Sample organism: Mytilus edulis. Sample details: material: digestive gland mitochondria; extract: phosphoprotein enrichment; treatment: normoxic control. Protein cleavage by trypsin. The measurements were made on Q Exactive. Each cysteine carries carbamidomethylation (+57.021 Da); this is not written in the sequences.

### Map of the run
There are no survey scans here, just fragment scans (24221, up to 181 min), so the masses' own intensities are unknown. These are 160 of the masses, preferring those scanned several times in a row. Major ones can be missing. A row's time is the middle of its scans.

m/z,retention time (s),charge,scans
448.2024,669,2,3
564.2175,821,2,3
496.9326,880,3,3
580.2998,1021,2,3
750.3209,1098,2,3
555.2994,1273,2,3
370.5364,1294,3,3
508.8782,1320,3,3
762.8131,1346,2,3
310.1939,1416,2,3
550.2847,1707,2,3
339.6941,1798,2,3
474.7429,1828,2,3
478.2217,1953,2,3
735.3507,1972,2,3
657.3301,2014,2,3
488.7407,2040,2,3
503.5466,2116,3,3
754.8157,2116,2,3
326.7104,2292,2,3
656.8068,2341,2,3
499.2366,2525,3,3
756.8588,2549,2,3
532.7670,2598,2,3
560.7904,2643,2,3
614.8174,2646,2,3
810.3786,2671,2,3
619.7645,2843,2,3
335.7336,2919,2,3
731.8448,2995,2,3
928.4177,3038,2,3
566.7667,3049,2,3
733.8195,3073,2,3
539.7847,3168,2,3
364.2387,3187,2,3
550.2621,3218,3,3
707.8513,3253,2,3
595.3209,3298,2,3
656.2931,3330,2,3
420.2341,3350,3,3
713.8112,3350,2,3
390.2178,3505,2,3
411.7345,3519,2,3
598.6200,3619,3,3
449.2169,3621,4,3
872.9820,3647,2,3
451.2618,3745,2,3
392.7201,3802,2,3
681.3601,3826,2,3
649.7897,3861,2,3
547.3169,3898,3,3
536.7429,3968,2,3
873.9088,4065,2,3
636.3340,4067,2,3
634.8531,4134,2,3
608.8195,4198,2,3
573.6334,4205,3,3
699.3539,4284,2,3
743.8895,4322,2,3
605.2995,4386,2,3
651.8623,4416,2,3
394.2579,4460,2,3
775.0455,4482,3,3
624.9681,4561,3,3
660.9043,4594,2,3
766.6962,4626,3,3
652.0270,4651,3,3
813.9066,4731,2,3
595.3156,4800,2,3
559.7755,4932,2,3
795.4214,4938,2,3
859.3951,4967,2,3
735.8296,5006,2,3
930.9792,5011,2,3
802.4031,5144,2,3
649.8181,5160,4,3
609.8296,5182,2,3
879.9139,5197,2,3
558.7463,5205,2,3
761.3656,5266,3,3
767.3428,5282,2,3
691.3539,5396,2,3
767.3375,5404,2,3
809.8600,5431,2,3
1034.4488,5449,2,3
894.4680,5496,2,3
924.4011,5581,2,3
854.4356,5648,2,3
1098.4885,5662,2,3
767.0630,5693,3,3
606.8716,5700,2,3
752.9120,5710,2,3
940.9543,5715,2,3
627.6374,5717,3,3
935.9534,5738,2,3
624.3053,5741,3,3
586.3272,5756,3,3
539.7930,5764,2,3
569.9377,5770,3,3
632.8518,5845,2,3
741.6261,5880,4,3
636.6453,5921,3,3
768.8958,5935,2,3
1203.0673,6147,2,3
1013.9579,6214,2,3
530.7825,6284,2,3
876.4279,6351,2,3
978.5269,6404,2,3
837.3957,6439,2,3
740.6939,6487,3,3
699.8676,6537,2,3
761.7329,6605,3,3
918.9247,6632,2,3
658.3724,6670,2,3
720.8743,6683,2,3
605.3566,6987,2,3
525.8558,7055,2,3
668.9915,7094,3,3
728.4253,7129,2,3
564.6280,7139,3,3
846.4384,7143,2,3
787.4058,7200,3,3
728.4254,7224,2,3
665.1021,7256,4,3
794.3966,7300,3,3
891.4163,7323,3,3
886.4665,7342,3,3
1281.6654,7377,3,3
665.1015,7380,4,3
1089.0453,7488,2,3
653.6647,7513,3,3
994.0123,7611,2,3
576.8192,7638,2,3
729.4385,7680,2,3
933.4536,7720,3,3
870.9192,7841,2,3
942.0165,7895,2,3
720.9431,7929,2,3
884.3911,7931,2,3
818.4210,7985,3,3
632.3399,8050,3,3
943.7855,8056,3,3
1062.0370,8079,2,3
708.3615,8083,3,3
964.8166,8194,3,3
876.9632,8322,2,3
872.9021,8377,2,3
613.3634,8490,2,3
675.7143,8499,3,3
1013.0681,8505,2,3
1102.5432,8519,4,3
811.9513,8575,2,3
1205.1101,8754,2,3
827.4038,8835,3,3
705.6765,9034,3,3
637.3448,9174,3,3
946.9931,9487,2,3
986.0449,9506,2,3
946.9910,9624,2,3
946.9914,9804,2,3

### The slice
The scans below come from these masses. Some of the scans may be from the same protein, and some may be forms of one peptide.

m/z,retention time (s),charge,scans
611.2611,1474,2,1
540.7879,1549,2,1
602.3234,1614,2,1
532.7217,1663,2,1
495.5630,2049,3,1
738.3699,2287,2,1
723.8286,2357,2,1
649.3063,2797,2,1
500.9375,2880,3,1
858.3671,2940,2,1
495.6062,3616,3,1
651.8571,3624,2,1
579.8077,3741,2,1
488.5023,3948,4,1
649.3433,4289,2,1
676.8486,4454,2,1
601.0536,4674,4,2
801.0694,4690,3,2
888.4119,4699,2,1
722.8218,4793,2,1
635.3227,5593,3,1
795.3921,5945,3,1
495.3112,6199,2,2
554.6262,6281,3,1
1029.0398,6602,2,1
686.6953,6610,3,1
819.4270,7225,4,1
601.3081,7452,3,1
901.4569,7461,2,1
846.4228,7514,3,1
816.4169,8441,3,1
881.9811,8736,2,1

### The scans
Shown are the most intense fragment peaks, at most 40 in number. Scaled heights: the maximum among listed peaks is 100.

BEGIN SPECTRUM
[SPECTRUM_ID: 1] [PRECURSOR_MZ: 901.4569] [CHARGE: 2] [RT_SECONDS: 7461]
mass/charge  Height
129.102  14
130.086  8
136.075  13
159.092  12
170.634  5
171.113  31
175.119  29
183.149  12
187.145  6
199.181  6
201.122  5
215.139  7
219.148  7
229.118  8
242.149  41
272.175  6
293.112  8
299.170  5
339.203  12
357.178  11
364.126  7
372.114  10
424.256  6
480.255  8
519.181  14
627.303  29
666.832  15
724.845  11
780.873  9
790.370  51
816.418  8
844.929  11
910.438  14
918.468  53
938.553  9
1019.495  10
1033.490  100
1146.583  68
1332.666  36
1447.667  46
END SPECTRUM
Best candidate: IGALDWIDKYYTTSR (prob. 0.99)
From: Uncharacterized protein (MEDL_22038, A0A8S3RGU2)
Ions assigned: 136.075 = immonium Y, 159.092 = immonium W, 171.113 = b2, 175.119 = y1, 201.122 = internal LD-CO, 229.118 = internal LD, 242.149 = b3, 357.178 = internal GALD, 627.303 = y5, 666.832 = y10^2+, 780.873 = y12^2+, 790.370 = y6, 816.418 = y13^2+, 844.929 = y14^2+, 918.468 = y7, 1033.490 = y8, 1146.583 = y9, 1332.666 = y10, 1447.667 = y11

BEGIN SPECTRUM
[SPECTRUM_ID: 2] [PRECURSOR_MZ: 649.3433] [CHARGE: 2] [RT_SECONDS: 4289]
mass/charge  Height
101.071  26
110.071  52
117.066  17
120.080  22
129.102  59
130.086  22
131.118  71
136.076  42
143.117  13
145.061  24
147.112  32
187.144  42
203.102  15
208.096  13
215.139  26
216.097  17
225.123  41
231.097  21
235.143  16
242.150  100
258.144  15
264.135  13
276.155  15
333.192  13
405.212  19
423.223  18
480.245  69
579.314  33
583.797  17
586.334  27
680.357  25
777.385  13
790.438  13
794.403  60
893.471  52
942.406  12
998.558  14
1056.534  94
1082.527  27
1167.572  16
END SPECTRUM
Best candidate: IQYVNTVGFEK (prob. 0.99)
From: Uncharacterized protein (MEDL_22038, A0A8S3RGU2)
Ions assigned: 101.071 = immonium Q, 120.080 = immonium F, 129.102 = y1-H2O, 130.086 = y1-NH3, 136.076 = immonium Y, 147.112 = y1, 216.097 = internal NT, 225.123 = b2-NH3, 242.150 = b2, 258.144 = y2-H2O, 276.155 = y2, 405.212 = b3, 423.223 = y3, 480.245 = y4, 579.314 = y5, 583.797 = y10-H2O^2+, 680.357 = y6, 794.403 = y7, 893.471 = y8, 1056.534 = y9, 1167.572 = y10-NH3

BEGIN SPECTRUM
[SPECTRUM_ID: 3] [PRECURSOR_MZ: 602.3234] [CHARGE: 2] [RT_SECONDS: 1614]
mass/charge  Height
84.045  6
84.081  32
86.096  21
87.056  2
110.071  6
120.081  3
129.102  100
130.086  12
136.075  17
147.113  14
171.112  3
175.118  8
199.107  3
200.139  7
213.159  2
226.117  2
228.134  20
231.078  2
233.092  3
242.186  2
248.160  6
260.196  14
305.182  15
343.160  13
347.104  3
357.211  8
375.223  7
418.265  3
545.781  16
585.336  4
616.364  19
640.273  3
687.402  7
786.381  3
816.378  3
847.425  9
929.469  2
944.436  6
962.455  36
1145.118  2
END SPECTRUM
Best candidate: LKDCAPTIGTK (prob. 0.99)
From: ATP1B (MEDL_63627, A0A8S3V676)
Ions assigned: 84.081 = immonium K-NH3, 86.096 = immonium L/I, 129.102 = y1-H2O, 130.086 = y1-NH3, 147.113 = y1, 242.186 = b2, 248.160 = y2, 305.182 = y3, 347.104 = internal DCA, 357.211 = b3, 418.265 = y4, 545.781 = y10^2+, 616.364 = y6, 687.402 = y7, 786.381 = b7, 847.425 = y8, 962.455 = y9

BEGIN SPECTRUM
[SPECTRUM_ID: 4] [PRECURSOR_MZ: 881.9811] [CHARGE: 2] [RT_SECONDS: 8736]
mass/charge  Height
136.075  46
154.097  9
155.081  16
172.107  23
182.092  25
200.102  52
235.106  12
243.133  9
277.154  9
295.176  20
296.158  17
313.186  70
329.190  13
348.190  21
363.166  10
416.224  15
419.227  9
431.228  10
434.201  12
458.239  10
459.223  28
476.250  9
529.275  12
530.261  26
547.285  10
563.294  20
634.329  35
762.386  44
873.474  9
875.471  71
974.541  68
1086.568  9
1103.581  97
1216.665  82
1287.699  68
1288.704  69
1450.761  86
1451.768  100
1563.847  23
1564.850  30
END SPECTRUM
Best candidate: QAIYALEVLQAFSGPR (prob. 0.99)
From: Uncharacterized protein (MEDL_22038, A0A8S3RGU2)
Ions assigned: 136.075 = immonium Y, 155.081 = internal GP, 172.107 = a2, 182.092 = b2-H2O, 200.102 = b2, 235.106 = internal YA, 243.133 = internal LE, 277.154 = internal IY, 295.176 = b3-H2O, 296.158 = b3-NH3, 313.186 = b3, 329.190 = y3, 348.190 = internal AIY, 363.166 = internal AFSG, 416.224 = y4, 419.227 = internal AIYA, 434.201 = internal QAFS, 458.239 = b4-H2O, 459.223 = b4-NH3, 476.250 = b4, 529.275 = b5-H2O, 530.261 = b5-NH3, 547.285 = b5, 563.294 = y5, 634.329 = y6, 762.386 = y7, 875.471 = y8, 974.541 = y9, 1103.581 = y10, 1216.665 = y11, 1287.699 = y12, 1288.704 = y12 iso1, 1450.761 = y13, 1451.768 = y13 iso1, 1563.847 = y14, 1564.850 = y14 iso1

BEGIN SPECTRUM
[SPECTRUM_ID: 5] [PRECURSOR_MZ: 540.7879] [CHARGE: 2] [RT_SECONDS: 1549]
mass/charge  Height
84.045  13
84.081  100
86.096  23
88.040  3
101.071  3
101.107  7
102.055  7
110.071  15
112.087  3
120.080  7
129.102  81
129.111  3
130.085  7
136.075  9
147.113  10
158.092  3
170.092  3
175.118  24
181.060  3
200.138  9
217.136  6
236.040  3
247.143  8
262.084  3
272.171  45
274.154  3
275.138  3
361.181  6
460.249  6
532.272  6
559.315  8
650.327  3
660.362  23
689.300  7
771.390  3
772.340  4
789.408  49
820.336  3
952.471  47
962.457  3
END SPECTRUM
Best candidate: KYETVVGER (prob. 0.99)
From: ATP-binding cassette sub-family B member 6 (MEDL_62644, A0A8S3V123)
Ions assigned: 84.045 = immonium E-H2O, 84.081 = immonium K-NH3, 101.107 = a1, 102.055 = immonium E, 112.087 = immonium R-NH3, 129.111 = immonium R, 136.075 = immonium Y, 158.092 = y1-NH3, 175.118 = y1, 274.154 = b2-H2O, 275.138 = b2-NH3, 361.181 = y3, 460.249 = y4, 532.272 = prec-NH3^2+, 559.315 = y5, 660.362 = y6, 771.390 = y7-H2O, 789.408 = y7, 952.471 = y8

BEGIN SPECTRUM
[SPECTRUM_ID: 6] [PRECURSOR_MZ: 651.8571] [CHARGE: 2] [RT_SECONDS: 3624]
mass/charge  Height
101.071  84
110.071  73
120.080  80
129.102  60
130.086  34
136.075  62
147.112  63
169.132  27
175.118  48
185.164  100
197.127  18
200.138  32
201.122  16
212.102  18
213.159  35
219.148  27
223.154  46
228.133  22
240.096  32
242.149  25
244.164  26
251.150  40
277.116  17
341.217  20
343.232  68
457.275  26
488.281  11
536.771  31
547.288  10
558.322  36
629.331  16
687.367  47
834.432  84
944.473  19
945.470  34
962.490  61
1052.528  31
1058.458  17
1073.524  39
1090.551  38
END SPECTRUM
Best candidate: VLQQFETNPVK (prob. 0.99)
From: Uncharacterized protein (MEDL_22038, A0A8S3RGU2)
Ions assigned: 101.071 = immonium Q, 120.080 = immonium F, 129.102 = y1-H2O, 130.086 = y1-NH3, 147.112 = y1, 169.132 = internal PV-CO, 185.164 = a2, 197.127 = internal PV, 212.102 = internal NP, 213.159 = b2, 242.149 = internal LQ, 277.116 = internal FE, 341.217 = b3, 343.232 = y3, 457.275 = y4, 536.771 = y9-H2O^2+, 558.322 = y5, 687.367 = y6, 834.432 = y7, 944.473 = y8-H2O, 945.470 = y8-NH3, 962.490 = y8, 1073.524 = y9-NH3, 1090.551 = y9

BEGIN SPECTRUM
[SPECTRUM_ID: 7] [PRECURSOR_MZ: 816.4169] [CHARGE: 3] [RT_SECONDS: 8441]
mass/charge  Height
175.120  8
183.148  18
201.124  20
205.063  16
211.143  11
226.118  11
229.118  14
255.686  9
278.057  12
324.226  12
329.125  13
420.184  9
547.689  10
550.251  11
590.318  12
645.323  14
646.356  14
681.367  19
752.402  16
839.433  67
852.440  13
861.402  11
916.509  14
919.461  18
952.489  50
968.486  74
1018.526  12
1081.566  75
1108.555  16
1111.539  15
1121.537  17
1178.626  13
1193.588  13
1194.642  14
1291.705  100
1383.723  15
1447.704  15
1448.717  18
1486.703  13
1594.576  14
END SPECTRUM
Best candidate: none found

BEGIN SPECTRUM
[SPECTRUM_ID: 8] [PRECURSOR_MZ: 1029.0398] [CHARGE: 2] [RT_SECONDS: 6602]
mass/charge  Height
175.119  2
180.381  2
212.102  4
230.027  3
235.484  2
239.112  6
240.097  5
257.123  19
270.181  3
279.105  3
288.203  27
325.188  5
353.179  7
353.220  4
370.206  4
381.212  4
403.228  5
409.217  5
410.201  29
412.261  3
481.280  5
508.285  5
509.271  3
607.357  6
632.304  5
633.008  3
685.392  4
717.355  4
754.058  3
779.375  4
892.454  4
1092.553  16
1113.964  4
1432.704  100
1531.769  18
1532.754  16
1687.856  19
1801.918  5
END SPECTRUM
Best candidate: QQIGVVPQDTVLFNDDIR (prob. 0.99)
From: ATP-binding cassette sub-family B member 6 (MEDL_62644, A0A8S3V123)
Ions assigned: 175.119 = y1, 239.112 = b2-H2O, 240.097 = b2-NH3, 257.123 = b2, 270.181 = internal IGV, 288.203 = y2, 325.188 = internal VPQ, 353.179 = b3-NH3, 353.220 = internal GVVP, 370.206 = b3, 403.228 = y3, 409.217 = b4-H2O, 410.201 = b4-NH3, 508.285 = b5-H2O, 509.271 = b5-NH3, 607.357 = b6-H2O, 632.304 = y5, 779.375 = y6, 892.454 = y7, 1092.553 = y9, 1432.704 = y12, 1531.769 = y13, 1687.856 = y15

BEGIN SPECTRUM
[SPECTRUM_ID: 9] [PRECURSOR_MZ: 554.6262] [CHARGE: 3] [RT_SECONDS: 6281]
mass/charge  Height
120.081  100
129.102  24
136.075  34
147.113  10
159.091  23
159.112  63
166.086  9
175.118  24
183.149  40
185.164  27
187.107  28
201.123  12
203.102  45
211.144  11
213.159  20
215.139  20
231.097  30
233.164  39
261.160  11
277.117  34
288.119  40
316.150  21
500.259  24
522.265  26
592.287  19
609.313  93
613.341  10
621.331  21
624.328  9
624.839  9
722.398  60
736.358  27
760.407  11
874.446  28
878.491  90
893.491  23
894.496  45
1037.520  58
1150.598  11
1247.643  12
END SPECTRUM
Best candidate: SVEVPIYNFITHSR (prob. 0.99)
From: Uridine kinase (MEDL_8648, A0A8S3Q9B0)
Ions assigned: 120.081 = immonium F, 136.075 = immonium Y, 159.112 = a2, 175.118 = y1, 187.107 = b2, 316.150 = b3, 500.259 = y4, 613.341 = y5, 624.328 = y10^2+, 760.407 = y6, 874.446 = y7, 1037.520 = y8, 1150.598 = y9, 1247.643 = y10

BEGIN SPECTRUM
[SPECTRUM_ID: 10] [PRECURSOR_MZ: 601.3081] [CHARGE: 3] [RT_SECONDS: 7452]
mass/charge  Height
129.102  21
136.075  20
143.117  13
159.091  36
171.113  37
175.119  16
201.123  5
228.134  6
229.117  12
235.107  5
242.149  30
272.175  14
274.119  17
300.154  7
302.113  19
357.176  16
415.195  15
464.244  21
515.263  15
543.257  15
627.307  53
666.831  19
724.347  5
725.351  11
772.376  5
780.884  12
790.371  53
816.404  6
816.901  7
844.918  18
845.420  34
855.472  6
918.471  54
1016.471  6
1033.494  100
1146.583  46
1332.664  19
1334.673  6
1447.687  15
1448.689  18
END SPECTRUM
Same neutral mass as scan 1, in a different charge state and at about the same time. The peaks in common include scan 1's y8, y9, y10, y10^2+, y11, y12^2+, y13^2+ and y14^2+.
Best candidate: IGALDWIDKYYTTSR (prob. 0.99)
From: Uncharacterized protein (MEDL_22038, A0A8S3RGU2)
Ions assigned: 136.075 = immonium Y, 143.117 = a2, 159.091 = immonium W, 171.113 = b2, 175.119 = y1, 201.123 = internal LD-CO, 229.117 = internal LD, 242.149 = b3, 274.119 = internal DW-CO, 300.154 = internal ALD, 302.113 = internal DW, 357.176 = internal GALD, 415.195 = internal LDW, 464.244 = y4, 627.307 = y5, 666.831 = y10^2+, 724.347 = y11^2+, 780.884 = y12^2+, 790.371 = y6, 816.404 = y13^2+, 816.901 = y13^2+ iso1, 844.918 = y14^2+, 845.420 = y14^2+ iso1, 918.471 = y7, 1016.471 = y8-NH3, 1033.494 = y8, 1146.583 = y9, 1332.664 = y10, 1447.687 = y11, 1448.689 = y11 iso1

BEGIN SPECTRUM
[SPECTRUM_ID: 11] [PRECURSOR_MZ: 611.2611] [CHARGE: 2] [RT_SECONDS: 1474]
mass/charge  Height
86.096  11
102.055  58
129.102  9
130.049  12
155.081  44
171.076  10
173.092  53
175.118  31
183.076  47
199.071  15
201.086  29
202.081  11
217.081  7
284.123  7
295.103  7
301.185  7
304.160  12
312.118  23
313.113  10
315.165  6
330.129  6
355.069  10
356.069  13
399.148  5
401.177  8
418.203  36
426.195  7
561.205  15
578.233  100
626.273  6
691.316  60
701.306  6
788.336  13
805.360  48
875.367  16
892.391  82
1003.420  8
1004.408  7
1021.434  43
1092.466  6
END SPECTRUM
Best candidate: EAESNLCNER (prob. 0.99)
From: Uncharacterized protein (MEDL_22038, A0A8S3RGU2)
Ions assigned: 86.096 = immonium L/I, 102.055 = a1, 173.092 = a2, 175.118 = y1, 183.076 = b2-H2O, 199.071 = internal ES-H2O, 201.086 = b2, 202.081 = internal SN, 217.081 = internal ES, 304.160 = y2, 312.118 = b3-H2O, 315.165 = internal SNL, 330.129 = b3, 399.148 = b4-H2O, 401.177 = y3-NH3, 418.203 = y3, 561.205 = y4-NH3, 578.233 = y4, 626.273 = b6-H2O, 691.316 = y5, 788.336 = y6-NH3, 805.360 = y6, 875.367 = y7-NH3, 892.391 = y7, 1003.420 = y8-H2O, 1004.408 = y8-NH3, 1021.434 = y8, 1092.466 = y9

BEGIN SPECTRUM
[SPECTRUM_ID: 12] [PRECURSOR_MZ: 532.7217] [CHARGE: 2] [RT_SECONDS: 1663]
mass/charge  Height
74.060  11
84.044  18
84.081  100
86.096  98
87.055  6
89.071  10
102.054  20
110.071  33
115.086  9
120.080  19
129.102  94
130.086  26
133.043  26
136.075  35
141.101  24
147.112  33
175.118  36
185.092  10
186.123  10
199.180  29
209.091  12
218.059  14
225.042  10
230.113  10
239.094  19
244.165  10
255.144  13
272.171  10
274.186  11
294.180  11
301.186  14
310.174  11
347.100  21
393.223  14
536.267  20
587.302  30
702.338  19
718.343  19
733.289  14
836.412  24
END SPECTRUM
Best candidate: CGEMGHFAR (prob. 0.99)
From: Uncharacterized protein (MEDL_36151, A0A8S3SPZ7)
Ions assigned: 84.044 = immonium E-H2O, 102.054 = immonium E, 110.071 = immonium H, 120.080 = immonium F, 133.043 = a1, 175.118 = y1, 218.059 = b2, 347.100 = b3, 393.223 = y3, 587.302 = y5, 718.343 = y6

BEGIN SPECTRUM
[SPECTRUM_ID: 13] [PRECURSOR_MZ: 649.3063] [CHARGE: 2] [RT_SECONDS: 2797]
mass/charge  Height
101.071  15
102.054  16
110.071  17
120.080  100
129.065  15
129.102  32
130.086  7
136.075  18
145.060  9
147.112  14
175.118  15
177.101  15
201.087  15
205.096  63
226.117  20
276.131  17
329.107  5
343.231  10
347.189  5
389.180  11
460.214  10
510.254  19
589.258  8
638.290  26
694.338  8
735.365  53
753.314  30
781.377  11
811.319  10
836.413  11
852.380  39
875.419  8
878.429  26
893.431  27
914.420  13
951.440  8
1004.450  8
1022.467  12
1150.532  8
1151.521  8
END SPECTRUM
Best candidate: FGAEGTPQYAEK (prob. 0.99)
From: GTPase-activating protein and VPS9 domain-containing protein 1 (MEDL_68692, A0A8S3VPZ6)
Ions assigned: 101.071 = immonium Q, 102.054 = immonium E, 120.080 = immonium F, 129.065 = internal GA, 129.102 = y1-H2O, 130.086 = y1-NH3, 136.075 = immonium Y, 147.112 = y1, 177.101 = a2, 201.087 = internal AE, 205.096 = b2, 226.117 = internal PQ, 276.131 = b3, 347.189 = y3, 389.180 = internal PQY, 460.214 = internal PQYA, 510.254 = y4, 589.258 = internal PQYAE, 735.365 = y6, 836.413 = y7, 875.419 = y8-H2O, 893.431 = y8, 1004.450 = b10-H2O, 1022.467 = b10, 1150.532 = y11

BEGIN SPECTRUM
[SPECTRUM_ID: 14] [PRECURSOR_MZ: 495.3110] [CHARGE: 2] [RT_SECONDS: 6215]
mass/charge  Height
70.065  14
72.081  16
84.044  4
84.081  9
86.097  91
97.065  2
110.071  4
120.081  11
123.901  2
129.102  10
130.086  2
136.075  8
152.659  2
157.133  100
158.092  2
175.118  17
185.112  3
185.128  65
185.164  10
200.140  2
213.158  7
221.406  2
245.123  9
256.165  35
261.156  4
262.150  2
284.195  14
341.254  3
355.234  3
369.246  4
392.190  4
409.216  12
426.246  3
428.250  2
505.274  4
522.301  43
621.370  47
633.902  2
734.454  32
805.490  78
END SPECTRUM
Best candidate: AIALVLFSR (prob. 0.99)
From: Sidoreflexin (MEDL_59934, A0A8S3UQR7)
Ions assigned: 72.081 = immonium V, 86.097 = immonium L/I, 120.081 = immonium F, 157.133 = a2, 158.092 = y1-NH3, 175.118 = y1, 185.128 = b2, 185.164 = internal LV-CO, 213.158 = internal LV, 245.123 = y2-NH3, 256.165 = b3, 261.156 = internal LF, 262.150 = y2, 284.195 = internal ALV, 341.254 = a4, 369.246 = b4, 392.190 = y3-NH3, 409.216 = y3, 505.274 = y4-NH3, 522.301 = y4, 621.370 = y5, 734.454 = y6, 805.490 = y7

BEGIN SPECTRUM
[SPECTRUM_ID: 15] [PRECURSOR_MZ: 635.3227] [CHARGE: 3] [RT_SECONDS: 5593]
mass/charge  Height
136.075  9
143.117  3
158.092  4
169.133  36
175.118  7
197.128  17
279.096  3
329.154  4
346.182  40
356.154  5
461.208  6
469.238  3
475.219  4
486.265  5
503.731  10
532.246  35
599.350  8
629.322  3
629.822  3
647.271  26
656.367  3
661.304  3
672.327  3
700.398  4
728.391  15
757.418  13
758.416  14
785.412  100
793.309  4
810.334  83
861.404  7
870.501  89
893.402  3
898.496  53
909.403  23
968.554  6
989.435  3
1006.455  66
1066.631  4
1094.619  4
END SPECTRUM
Best candidate: SRELLEGIPVYDADGNR (prob. 0.99)
From: Sidoreflexin (MEDL_59934, A0A8S3UQR7)
Ions assigned: 136.075 = immonium Y, 158.092 = y1-NH3, 169.133 = internal PV-CO, 175.118 = y1, 197.128 = internal PV, 279.096 = internal YD, 329.154 = y3-NH3, 346.182 = y3, 356.154 = b3-NH3, 461.208 = y4, 469.238 = b4-NH3, 475.219 = internal PVYD, 486.265 = b4, 503.731 = y9^2+, 532.246 = y5, 599.350 = b5, 629.322 = prec-H2O^3+, 647.271 = y6, 700.398 = a6, 728.391 = b6, 757.418 = a7, 785.412 = b7, 793.309 = y7-NH3, 810.334 = y7, 870.501 = a8, 898.496 = b8, 909.403 = y8, 989.435 = y9-NH3, 1006.455 = y9, 1094.619 = b10

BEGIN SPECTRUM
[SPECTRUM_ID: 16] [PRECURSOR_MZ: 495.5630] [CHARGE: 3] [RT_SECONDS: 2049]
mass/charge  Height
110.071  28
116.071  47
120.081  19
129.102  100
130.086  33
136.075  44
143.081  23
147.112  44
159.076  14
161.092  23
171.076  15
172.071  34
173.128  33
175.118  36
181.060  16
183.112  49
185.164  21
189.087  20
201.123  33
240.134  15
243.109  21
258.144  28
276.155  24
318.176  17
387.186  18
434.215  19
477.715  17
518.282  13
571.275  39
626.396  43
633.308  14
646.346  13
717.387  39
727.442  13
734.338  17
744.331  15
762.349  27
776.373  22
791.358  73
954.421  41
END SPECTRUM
Best candidate: STVGNAYGYHQMR isolated at M+1 (prob. 0.98)
From: Uncharacterized protein (MEDL_22038, A0A8S3RGU2)
Ions assigned: 110.071 = immonium H, 136.075 = immonium Y, 161.092 = a2, 171.076 = b2-H2O, 175.118 = y1, 189.087 = b2, 240.134 = internal TVG-H2O, 243.109 = internal GNA, 258.144 = internal TVG, 434.215 = y3, 477.715 = y7^2+, 571.275 = y4, 734.338 = y5, 791.358 = y6, 954.421 = y7

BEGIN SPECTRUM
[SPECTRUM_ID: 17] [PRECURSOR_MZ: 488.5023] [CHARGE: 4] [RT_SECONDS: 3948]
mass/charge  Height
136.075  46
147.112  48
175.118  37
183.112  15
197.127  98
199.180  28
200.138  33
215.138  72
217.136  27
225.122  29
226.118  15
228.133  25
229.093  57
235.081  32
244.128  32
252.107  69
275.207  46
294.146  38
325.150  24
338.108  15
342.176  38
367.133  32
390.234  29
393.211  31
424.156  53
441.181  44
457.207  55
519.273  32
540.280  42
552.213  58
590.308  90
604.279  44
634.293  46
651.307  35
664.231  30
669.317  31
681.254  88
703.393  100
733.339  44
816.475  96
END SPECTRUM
Best candidate: NHDGQELNNILIAEDKK (prob. 0.99)
From: CPT2 (MEDL_45356, A0A8S3TUW5)
Ions assigned: 147.112 = y1, 200.138 = internal LN-CO, 228.133 = internal LN, 229.093 = internal NN, 235.081 = b2-NH3, 244.128 = internal DK, 252.107 = b2, 275.207 = y2, 342.176 = internal LNN, 367.133 = b3, 390.234 = y3, 424.156 = b4, 519.273 = y4, 552.213 = b5, 590.308 = y5, 664.231 = b6-NH3, 681.254 = b6, 703.393 = y6, 816.475 = y7

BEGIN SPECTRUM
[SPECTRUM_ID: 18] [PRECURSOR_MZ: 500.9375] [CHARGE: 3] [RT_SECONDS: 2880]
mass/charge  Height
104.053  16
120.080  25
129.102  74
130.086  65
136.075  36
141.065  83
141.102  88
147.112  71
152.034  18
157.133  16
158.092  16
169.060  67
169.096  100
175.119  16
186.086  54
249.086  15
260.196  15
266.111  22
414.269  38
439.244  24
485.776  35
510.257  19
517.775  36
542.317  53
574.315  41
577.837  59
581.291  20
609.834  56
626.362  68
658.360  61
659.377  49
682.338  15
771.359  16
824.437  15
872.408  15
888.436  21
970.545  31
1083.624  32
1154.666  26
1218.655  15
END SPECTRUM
Best candidate: ANPALGYRPM[+15.9949]PGLK (prob. 0.99)
From: ATP1B (MEDL_63627, A0A8S3V676)
Ions assigned: 104.053 = immonium M, 129.102 = y1-H2O, 130.086 = y1-NH3, 136.075 = immonium Y, 147.112 = y1, 158.092 = a2, 169.060 = b2-NH3, 186.086 = b2, 260.196 = y2, 266.111 = b3-NH3, 414.269 = y4, 439.244 = y12^3+, 485.776 = y9-CH4SO^2+, 517.775 = y9^2+, 542.317 = y10-CH4SO^2+, 574.315 = y10^2+, 577.837 = y11-CH4SO^2+, 609.834 = y11^2+, 658.360 = y6, 970.545 = y9-CH4SO, 1083.624 = y10-CH4SO, 1154.666 = y11-CH4SO, 1218.655 = y11

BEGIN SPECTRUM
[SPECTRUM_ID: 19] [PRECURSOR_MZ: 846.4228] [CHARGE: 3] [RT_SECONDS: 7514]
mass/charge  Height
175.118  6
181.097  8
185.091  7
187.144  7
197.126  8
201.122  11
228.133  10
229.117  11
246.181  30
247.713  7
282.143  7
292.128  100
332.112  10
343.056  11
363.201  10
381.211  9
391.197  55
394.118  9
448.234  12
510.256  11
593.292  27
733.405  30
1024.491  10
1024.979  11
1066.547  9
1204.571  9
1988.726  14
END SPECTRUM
Best candidate: unknown

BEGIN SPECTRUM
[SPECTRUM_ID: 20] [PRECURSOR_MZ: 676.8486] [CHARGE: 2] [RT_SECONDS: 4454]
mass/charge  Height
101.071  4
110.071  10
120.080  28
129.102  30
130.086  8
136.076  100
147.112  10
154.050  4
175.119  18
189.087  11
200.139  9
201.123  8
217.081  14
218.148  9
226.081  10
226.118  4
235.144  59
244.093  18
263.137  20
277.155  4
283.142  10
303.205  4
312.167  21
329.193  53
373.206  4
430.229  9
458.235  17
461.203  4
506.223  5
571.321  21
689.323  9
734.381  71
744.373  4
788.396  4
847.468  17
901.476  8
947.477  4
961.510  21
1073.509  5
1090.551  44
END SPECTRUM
Best candidate: YVENIYIEPGR (prob. 0.99)
From: SLC30A9 (MEDL_33499, A0A8S3SGS2)
Ions assigned: 136.076 = immonium Y, 175.119 = y1, 226.081 = internal EN-H2O, 235.144 = a2, 244.093 = internal EN, 263.137 = b2, 277.155 = y5-H2O^2+, 312.167 = y3-NH3, 329.193 = y3, 458.235 = y4, 506.223 = b4, 571.321 = y5, 734.381 = y6, 847.468 = y7, 961.510 = y8, 1090.551 = y9

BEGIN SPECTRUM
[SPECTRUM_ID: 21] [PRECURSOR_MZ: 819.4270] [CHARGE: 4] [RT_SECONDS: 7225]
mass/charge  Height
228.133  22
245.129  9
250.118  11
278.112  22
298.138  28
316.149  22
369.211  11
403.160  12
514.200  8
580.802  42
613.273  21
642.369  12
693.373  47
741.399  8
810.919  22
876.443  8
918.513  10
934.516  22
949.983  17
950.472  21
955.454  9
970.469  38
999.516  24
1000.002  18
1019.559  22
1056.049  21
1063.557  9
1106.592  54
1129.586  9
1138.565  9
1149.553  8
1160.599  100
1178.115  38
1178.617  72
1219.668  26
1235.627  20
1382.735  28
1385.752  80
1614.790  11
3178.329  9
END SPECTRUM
Best candidate: ESVVLNYNPFIVFHNDPKPEYQNQLLR isolated at M+1 (prob. 0.55); else ESVVLNYN[+0.9840]PFIVFHNDPKPEYQNQLLR (prob. 0.30)
Deamidation and a 13C precursor both add about 1 Da.
From: CPT2 (MEDL_45356, A0A8S3TUW5)
Ions assigned, taking the likeliest candidate: 228.133 = internal LN, 245.129 = internal PF, 250.118 = internal NY-CO, 278.112 = internal NY, 298.138 = b3-H2O, 316.149 = b3, 514.200 = internal FHND, 580.802 = y9^2+, 693.373 = y11^2+, 876.443 = y14^2+, 934.516 = y7, 949.983 = y15^2+, 999.516 = y16^2+, 1056.049 = y17^2+, 1063.557 = y8, 1129.586 = y18^2+, 1160.599 = y9, 1178.115 = y19^2+, 1178.617 = y19^2+ iso1, 1385.752 = y11

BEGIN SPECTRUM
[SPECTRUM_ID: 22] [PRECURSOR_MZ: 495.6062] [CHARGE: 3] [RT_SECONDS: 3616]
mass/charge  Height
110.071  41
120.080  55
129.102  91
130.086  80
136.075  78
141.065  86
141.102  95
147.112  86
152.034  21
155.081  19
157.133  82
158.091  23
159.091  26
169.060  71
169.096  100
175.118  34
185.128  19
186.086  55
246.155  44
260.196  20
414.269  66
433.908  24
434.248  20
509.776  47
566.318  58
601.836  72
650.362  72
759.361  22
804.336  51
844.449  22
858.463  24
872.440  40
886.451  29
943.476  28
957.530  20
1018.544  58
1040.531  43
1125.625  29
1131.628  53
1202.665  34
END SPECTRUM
Relative to scan 18, this peptide measures about 15.99 Da lighter. Recurring here: scan 18's b2, y1, y2 and y4. Shifted by that mass, divided by the ion's charge: that scan's y9^2+ to 509.776, y10^2+ to 566.318, y11 to 1202.665, y11^2+ to 601.836, y12^3+ to 433.908.
Best candidate: ANPALGYRPMPGLK (prob. 0.99)
From: ATP1B (MEDL_63627, A0A8S3V676)
Ions assigned: 129.102 = y1-H2O, 130.086 = y1-NH3, 136.075 = immonium Y, 141.102 = internal PA-CO, 147.112 = y1, 155.081 = internal PG, 157.133 = internal AL-CO, 158.091 = a2, 169.060 = b2-NH3, 169.096 = internal PA, 185.128 = internal AL, 186.086 = b2, 260.196 = y2, 414.269 = y4, 433.908 = y12^3+, 509.776 = y9^2+, 566.318 = y10^2+, 601.836 = y11^2+, 650.362 = y12^2+, 1018.544 = y9, 1131.628 = y10, 1202.665 = y11

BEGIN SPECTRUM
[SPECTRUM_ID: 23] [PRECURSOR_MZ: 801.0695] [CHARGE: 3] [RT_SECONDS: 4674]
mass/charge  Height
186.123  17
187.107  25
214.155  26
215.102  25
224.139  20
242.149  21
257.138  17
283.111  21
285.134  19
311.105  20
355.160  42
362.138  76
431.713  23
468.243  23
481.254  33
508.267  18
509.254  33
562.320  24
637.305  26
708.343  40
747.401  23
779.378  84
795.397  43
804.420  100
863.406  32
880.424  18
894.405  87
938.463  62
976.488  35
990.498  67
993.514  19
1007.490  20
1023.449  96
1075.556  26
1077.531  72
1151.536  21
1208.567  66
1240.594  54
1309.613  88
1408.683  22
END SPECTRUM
Best candidate: QLFHPEQLVTGKEDAANNYAR (prob. 0.99)
From: Tubulin alpha chain (MEDL_40652, A0A8S3TAK1)
Ions assigned: 186.123 = internal GK, 214.155 = a2, 224.139 = b2-H2O, 242.149 = b2, 257.138 = internal FH-CO, 285.134 = internal FH, 355.160 = internal PEQ, 431.713 = b7-H2O^2+, 468.243 = internal PEQL, 508.267 = b4-H2O, 509.254 = b4-NH3, 637.305 = y5, 708.343 = y6, 779.378 = y7, 795.397 = prec-NH3^3+, 863.406 = b7-NH3, 880.424 = b7, 894.405 = y8, 938.463 = y17^2+, 976.488 = b8-NH3, 993.514 = b8, 1023.449 = y9, 1075.556 = b9-NH3, 1151.536 = y10, 1208.567 = y11, 1309.613 = y12, 1408.683 = y13
Probably mixed in: DVM[+15.9949]YSWGGQSTNIK (2+), giving 215.102 = b2, 362.138 = b3, 562.320 = y5, 747.401 = y7, 804.420 = y8, 990.498 = y9, 1077.531 = y10, 1240.594 = y11

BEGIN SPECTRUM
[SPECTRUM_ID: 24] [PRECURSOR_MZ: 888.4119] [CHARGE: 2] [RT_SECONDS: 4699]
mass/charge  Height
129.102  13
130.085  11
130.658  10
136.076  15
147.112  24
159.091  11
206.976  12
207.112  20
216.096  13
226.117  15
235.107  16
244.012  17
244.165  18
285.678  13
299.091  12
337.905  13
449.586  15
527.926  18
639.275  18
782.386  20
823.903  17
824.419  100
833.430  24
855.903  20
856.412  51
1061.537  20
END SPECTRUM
Best candidate: no reliable match

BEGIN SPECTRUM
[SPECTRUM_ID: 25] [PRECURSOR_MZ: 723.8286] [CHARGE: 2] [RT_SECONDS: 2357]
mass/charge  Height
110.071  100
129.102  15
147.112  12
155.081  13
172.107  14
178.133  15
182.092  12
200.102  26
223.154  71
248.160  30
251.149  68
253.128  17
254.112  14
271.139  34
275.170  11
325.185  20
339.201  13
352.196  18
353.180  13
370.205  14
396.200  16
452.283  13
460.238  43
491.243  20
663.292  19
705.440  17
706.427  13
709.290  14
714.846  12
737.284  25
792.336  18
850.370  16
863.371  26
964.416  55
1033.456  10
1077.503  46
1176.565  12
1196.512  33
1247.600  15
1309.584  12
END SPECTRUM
Best candidate: HLYDSAYHPDTK (prob. 0.90)
From: Sidoreflexin (MEDL_59934, A0A8S3UQR7)
Ions assigned: 110.071 = immonium H, 129.102 = y1-H2O, 147.112 = y1, 223.154 = a2, 248.160 = y2, 251.149 = b2, 396.200 = b3-H2O, 460.238 = y4, 850.370 = b7, 1033.456 = y9, 1196.512 = y10

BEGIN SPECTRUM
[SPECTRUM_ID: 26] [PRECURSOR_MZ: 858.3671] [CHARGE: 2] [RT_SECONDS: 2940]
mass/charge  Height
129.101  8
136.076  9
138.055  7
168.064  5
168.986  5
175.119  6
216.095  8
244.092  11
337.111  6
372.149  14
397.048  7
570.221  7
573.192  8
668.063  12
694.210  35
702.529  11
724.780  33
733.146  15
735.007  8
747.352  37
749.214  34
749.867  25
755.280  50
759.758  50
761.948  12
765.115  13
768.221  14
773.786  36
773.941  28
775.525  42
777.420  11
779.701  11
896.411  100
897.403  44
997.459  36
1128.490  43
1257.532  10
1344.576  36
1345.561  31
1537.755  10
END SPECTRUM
Best candidate: NEQSEMTPYAESSSR (prob. 0.99)
From: Uncharacterized protein (MEDL_50514, A0A8S3U353)
Ions assigned: 136.076 = immonium Y, 175.119 = y1, 216.095 = a2, 244.092 = b2, 372.149 = b3, 570.221 = b5-H2O, 896.411 = y8, 997.459 = y9, 1128.490 = y10, 1257.532 = y11, 1344.576 = y12

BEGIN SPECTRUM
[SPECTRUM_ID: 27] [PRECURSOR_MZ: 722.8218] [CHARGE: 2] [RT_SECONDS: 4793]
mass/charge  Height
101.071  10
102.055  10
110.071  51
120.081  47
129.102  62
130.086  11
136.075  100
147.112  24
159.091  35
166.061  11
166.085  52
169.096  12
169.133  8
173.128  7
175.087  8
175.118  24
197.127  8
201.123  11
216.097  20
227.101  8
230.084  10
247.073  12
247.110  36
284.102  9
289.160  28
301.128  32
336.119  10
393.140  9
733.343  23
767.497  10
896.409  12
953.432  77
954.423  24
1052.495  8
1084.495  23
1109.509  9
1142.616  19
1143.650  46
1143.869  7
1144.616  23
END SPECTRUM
Best candidate: DGYGVGYSIEDNR (prob. 0.99)
From: CPT2 (MEDL_45356, A0A8S3TUW5)
Ions assigned: 102.055 = immonium E, 136.075 = immonium Y, 175.118 = y1, 289.160 = y2, 336.119 = b3, 393.140 = b4, 733.343 = y6, 896.409 = y7, 953.432 = y8, 1052.495 = y9, 1109.509 = y10

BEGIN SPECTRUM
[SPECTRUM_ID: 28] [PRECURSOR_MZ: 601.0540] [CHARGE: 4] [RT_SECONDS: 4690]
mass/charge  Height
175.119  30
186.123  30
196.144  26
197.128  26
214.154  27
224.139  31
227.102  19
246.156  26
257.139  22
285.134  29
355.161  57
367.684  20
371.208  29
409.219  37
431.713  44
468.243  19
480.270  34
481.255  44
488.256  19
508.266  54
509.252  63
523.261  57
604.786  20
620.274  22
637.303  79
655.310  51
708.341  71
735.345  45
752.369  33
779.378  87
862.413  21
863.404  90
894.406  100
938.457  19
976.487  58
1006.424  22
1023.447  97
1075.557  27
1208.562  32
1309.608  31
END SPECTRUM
Same neutral mass as scan 23, at another charge and at about the same time. The peaks in common include scan 23's y5, y6, y7, y8, y9, y11, y12 and y17^2+.
Best candidate: QLFHPEQLVTGKEDAANNYAR (prob. 0.99)
From: Tubulin alpha chain (MEDL_40652, A0A8S3TAK1)
Ions assigned: 175.119 = y1, 186.123 = internal GK, 214.154 = a2, 224.139 = b2-H2O, 227.102 = internal PE, 246.156 = y2, 257.139 = internal FH-CO, 285.134 = internal FH, 355.161 = internal PEQ, 367.684 = b6-H2O^2+, 371.208 = b3-H2O, 409.219 = y3, 431.713 = b7-H2O^2+, 468.243 = internal PEQL, 488.256 = b8-H2O^2+, 508.266 = b4-H2O, 509.252 = b4-NH3, 523.261 = y4, 604.786 = y11^2+, 620.274 = y5-NH3, 637.303 = y5, 655.310 = y12^2+, 708.341 = y6, 735.345 = b6-NH3, 752.369 = b6, 779.378 = y7, 862.413 = b7-H2O, 863.404 = b7-NH3, 894.406 = y8, 938.457 = y17^2+, 976.487 = b8-NH3, 1006.424 = y9-NH3, 1023.447 = y9, 1075.557 = b9-NH3, 1208.562 = y11, 1309.608 = y12

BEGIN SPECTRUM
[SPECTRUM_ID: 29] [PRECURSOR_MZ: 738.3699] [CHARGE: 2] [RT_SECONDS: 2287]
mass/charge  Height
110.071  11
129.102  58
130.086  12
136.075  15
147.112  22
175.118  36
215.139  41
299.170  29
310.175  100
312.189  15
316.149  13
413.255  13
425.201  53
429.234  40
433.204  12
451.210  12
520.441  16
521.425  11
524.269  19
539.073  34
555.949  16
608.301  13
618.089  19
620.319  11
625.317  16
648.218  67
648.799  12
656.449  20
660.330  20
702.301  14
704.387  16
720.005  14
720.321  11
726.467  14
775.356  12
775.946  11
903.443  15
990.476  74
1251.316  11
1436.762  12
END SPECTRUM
Best candidate: KDEISKDLEQDR (prob. 0.90)
From: SLC30A9 (MEDL_33499, A0A8S3SGS2)
Ions assigned: 175.118 = y1, 660.330 = y5, 775.356 = y6, 903.443 = y7, 990.476 = y8

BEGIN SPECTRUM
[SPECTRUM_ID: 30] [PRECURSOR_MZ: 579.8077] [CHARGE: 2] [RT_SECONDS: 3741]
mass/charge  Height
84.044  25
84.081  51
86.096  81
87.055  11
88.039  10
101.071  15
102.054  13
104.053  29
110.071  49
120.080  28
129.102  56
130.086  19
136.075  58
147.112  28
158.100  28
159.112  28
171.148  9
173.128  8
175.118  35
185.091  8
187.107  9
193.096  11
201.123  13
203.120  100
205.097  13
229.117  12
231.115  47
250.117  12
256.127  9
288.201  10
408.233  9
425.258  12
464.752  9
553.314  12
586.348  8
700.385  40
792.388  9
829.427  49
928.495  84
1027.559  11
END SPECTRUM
Best candidate: MVVEFQHLR (prob. 0.99)
From: ATPeV0D (MEDL_29133, A0A8S3S0H0)
Ions assigned: 84.044 = immonium E-H2O, 86.096 = immonium L/I, 101.071 = immonium Q, 102.054 = immonium E, 104.053 = immonium M, 110.071 = immonium H, 120.080 = immonium F, 175.118 = y1, 201.123 = internal VE-CO, 203.120 = a2, 229.117 = internal VE, 231.115 = b2, 288.201 = y2, 408.233 = y3-NH3, 425.258 = y3, 464.752 = y7^2+, 553.314 = y4, 700.385 = y5, 829.427 = y6, 928.495 = y7, 1027.559 = y8

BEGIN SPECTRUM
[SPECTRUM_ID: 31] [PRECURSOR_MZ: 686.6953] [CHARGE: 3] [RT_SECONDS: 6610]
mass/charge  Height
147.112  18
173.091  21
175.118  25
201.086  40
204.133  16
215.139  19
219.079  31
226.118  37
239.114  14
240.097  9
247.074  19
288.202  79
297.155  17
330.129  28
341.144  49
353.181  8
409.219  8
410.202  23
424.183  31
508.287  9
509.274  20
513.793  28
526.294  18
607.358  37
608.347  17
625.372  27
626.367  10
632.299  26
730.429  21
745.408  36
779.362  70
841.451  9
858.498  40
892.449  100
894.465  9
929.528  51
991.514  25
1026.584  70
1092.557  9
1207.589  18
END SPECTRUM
Best candidate: QQIGVVPQDTVLFNDDIR isolated at M+1 (prob. 0.99)
From: ATP-binding cassette sub-family B member 6 (MEDL_62644, A0A8S3V123)
Ions assigned: 175.118 = y1, 226.118 = internal PQ, 239.114 = b2-H2O, 240.097 = b2-NH3, 288.202 = y2, 341.144 = internal PQD, 353.181 = b3-NH3, 409.219 = b4-H2O, 410.202 = b4-NH3, 508.287 = b5-H2O, 509.274 = b5-NH3, 526.294 = b5, 607.358 = b6-H2O, 625.372 = b6, 632.299 = y5, 779.362 = y6, 892.449 = y7, 991.514 = y8, 1092.557 = y9, 1207.589 = y10

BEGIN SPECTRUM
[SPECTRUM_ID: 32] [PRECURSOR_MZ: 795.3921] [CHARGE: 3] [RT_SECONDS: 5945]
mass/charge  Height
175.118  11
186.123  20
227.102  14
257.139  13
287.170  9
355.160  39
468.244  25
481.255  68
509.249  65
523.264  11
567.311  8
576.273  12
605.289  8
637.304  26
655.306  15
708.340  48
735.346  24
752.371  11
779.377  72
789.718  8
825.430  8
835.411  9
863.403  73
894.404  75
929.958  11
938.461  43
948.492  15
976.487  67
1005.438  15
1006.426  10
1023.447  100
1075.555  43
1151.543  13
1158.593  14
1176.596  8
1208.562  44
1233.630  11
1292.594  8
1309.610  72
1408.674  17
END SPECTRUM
Against scan 23, this peptide measures about 17.03 Da lighter. The peaks in common include that scan's y7, y8, y9, y10, y11, y12, y13 and y17^2+. Shifted by that mass: scan 23's b7 to 863.403, b8 to 976.487.
Best candidate: [-17.0265]-QLFHPEQLVTGKEDAANNYAR (prob. 0.99)
From: Tubulin alpha chain (MEDL_40652, A0A8S3TAK1)
Ions assigned: 175.118 = y1, 186.123 = internal GK, 227.102 = internal PE, 287.170 = internal TGK, 355.160 = b3-NH3, 468.244 = internal PEQL, 481.255 = a4, 509.249 = b4, 523.264 = y4, 567.311 = internal PEQLV, 576.273 = y10^2+, 637.304 = y5, 655.306 = y12^2+, 708.340 = y6, 735.346 = b6, 779.377 = y7, 789.718 = prec-NH3^3+, 835.411 = a7, 863.403 = b7, 894.404 = y8, 938.461 = y17^2+, 948.492 = a8, 976.487 = b8, 1005.438 = y9-H2O, 1006.426 = y9-NH3, 1023.447 = y9, 1075.555 = b9, 1151.543 = y10, 1158.593 = b10-H2O, 1176.596 = b10, 1208.562 = y11, 1233.630 = b11, 1292.594 = y12-NH3, 1309.610 = y12, 1408.674 = y13

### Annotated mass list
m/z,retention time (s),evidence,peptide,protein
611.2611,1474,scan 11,EAESNLCNER,Uncharacterized protein (A0A8S3RGU2)
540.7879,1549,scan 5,KYETVVGER,ATP-binding cassette sub-family B member 6 (A0A8S3V123)
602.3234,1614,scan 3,LKDCAPTIGTK,ATP1B (A0A8S3V676)
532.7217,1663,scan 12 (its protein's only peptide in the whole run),CGEMGHFAR,Uncharacterized protein (A0A8S3SPZ7) (rests on one peptide)
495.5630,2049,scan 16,STVGNAYGYHQMR isolated at M+1,Uncharacterized protein (A0A8S3RGU2)
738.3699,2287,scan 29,KDEISKDLEQDR,SLC30A9 (A0A8S3SGS2)
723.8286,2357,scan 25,HLYDSAYHPDTK,Sidoreflexin (A0A8S3UQR7)
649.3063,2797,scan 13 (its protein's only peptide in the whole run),FGAEGTPQYAEK,GTPase-activating protein and VPS9 domain-containing protein 1 (A0A8S3VPZ6) (rests on one peptide)
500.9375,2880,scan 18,ANPALGYRPM[+15.9949]PGLK,ATP1B (A0A8S3V676)
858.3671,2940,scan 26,NEQSEMTPYAESSSR,Uncharacterized protein (A0A8S3U353)
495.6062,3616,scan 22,ANPALGYRPMPGLK,ATP1B (A0A8S3V676)
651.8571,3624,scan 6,VLQQFETNPVK,Uncharacterized protein (A0A8S3RGU2)
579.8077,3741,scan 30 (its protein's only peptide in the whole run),MVVEFQHLR,ATPeV0D (A0A8S3S0H0) (rests on one peptide)
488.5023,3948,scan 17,NHDGQELNNILIAEDKK,CPT2 (A0A8S3TUW5)
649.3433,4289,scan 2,IQYVNTVGFEK,Uncharacterized protein (A0A8S3RGU2)
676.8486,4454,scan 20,YVENIYIEPGR,SLC30A9 (A0A8S3SGS2)
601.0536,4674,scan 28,QLFHPEQLVTGKEDAANNYAR,Tubulin alpha chain (A0A8S3TAK1)
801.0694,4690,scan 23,QLFHPEQLVTGKEDAANNYAR,Tubulin alpha chain (A0A8S3TAK1)
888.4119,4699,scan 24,unlabelled,-
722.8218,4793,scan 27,DGYGVGYSIEDNR,CPT2 (A0A8S3TUW5)
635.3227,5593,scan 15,SRELLEGIPVYDADGNR,Sidoreflexin (A0A8S3UQR7)
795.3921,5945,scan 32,[-17.0265]-QLFHPEQLVTGKEDAANNYAR,Tubulin alpha chain (A0A8S3TAK1)
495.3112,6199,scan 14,AIALVLFSR,Sidoreflexin (A0A8S3UQR7)
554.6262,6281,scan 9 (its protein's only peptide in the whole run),SVEVPIYNFITHSR,Uridine kinase (A0A8S3Q9B0) (rests on one peptide)
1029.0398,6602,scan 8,QQIGVVPQDTVLFNDDIR,ATP-binding cassette sub-family B member 6 (A0A8S3V123)
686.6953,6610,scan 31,QQIGVVPQDTVLFNDDIR isolated at M+1,ATP-binding cassette sub-family B member 6 (A0A8S3V123)
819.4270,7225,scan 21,ESVVLNYNPFIVFHNDPKPEYQNQLLR isolated at M+1 (uncertain),CPT2 (A0A8S3TUW5)
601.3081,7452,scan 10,IGALDWIDKYYTTSR,Uncharacterized protein (A0A8S3RGU2)
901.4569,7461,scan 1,IGALDWIDKYYTTSR,Uncharacterized protein (A0A8S3RGU2)
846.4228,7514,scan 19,unlabelled,-
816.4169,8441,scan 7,unlabelled,-
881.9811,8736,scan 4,QAIYALEVLQAFSGPR,Uncharacterized protein (A0A8S3RGU2)

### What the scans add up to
- Scans 1, 2, 4, 6, 10, 11 and 16: 6 peptides of Uncharacterized protein (MEDL_22038, A0A8S3RGU2). These scans cover residues 219-233, 302-317, 354-366 and 375-406 of its 473 residues.
- Scans 3, 18 and 22: 2 peptides of ATP1B (MEDL_63627, A0A8S3V676). These scans cover residues 81-94 and 154-164 of its 226 residues.
- Scans 5, 8 and 31: 2 peptides of ATP-binding cassette sub-family B member 6 (MEDL_62644, A0A8S3V123). These scans cover residues 659-676 and 710-718 of its 841 residues.
- Scans 14, 15 and 25: 3 peptides of Sidoreflexin (MEDL_59934, A0A8S3UQR7). These scans cover residues 60-71, 185-201 and 212-220 of its 306 residues.
- Scans 17, 21 and 27: 3 peptides of CPT2 (MEDL_45356, A0A8S3TUW5). These scans cover residues 101-117, 137-163 and 597-609 of its 649 residues.
- Scans 20 and 29: 2 peptides of SLC30A9 (MEDL_33499, A0A8S3SGS2). These scans cover residues 170-180 and 483-494 of its 591 residues.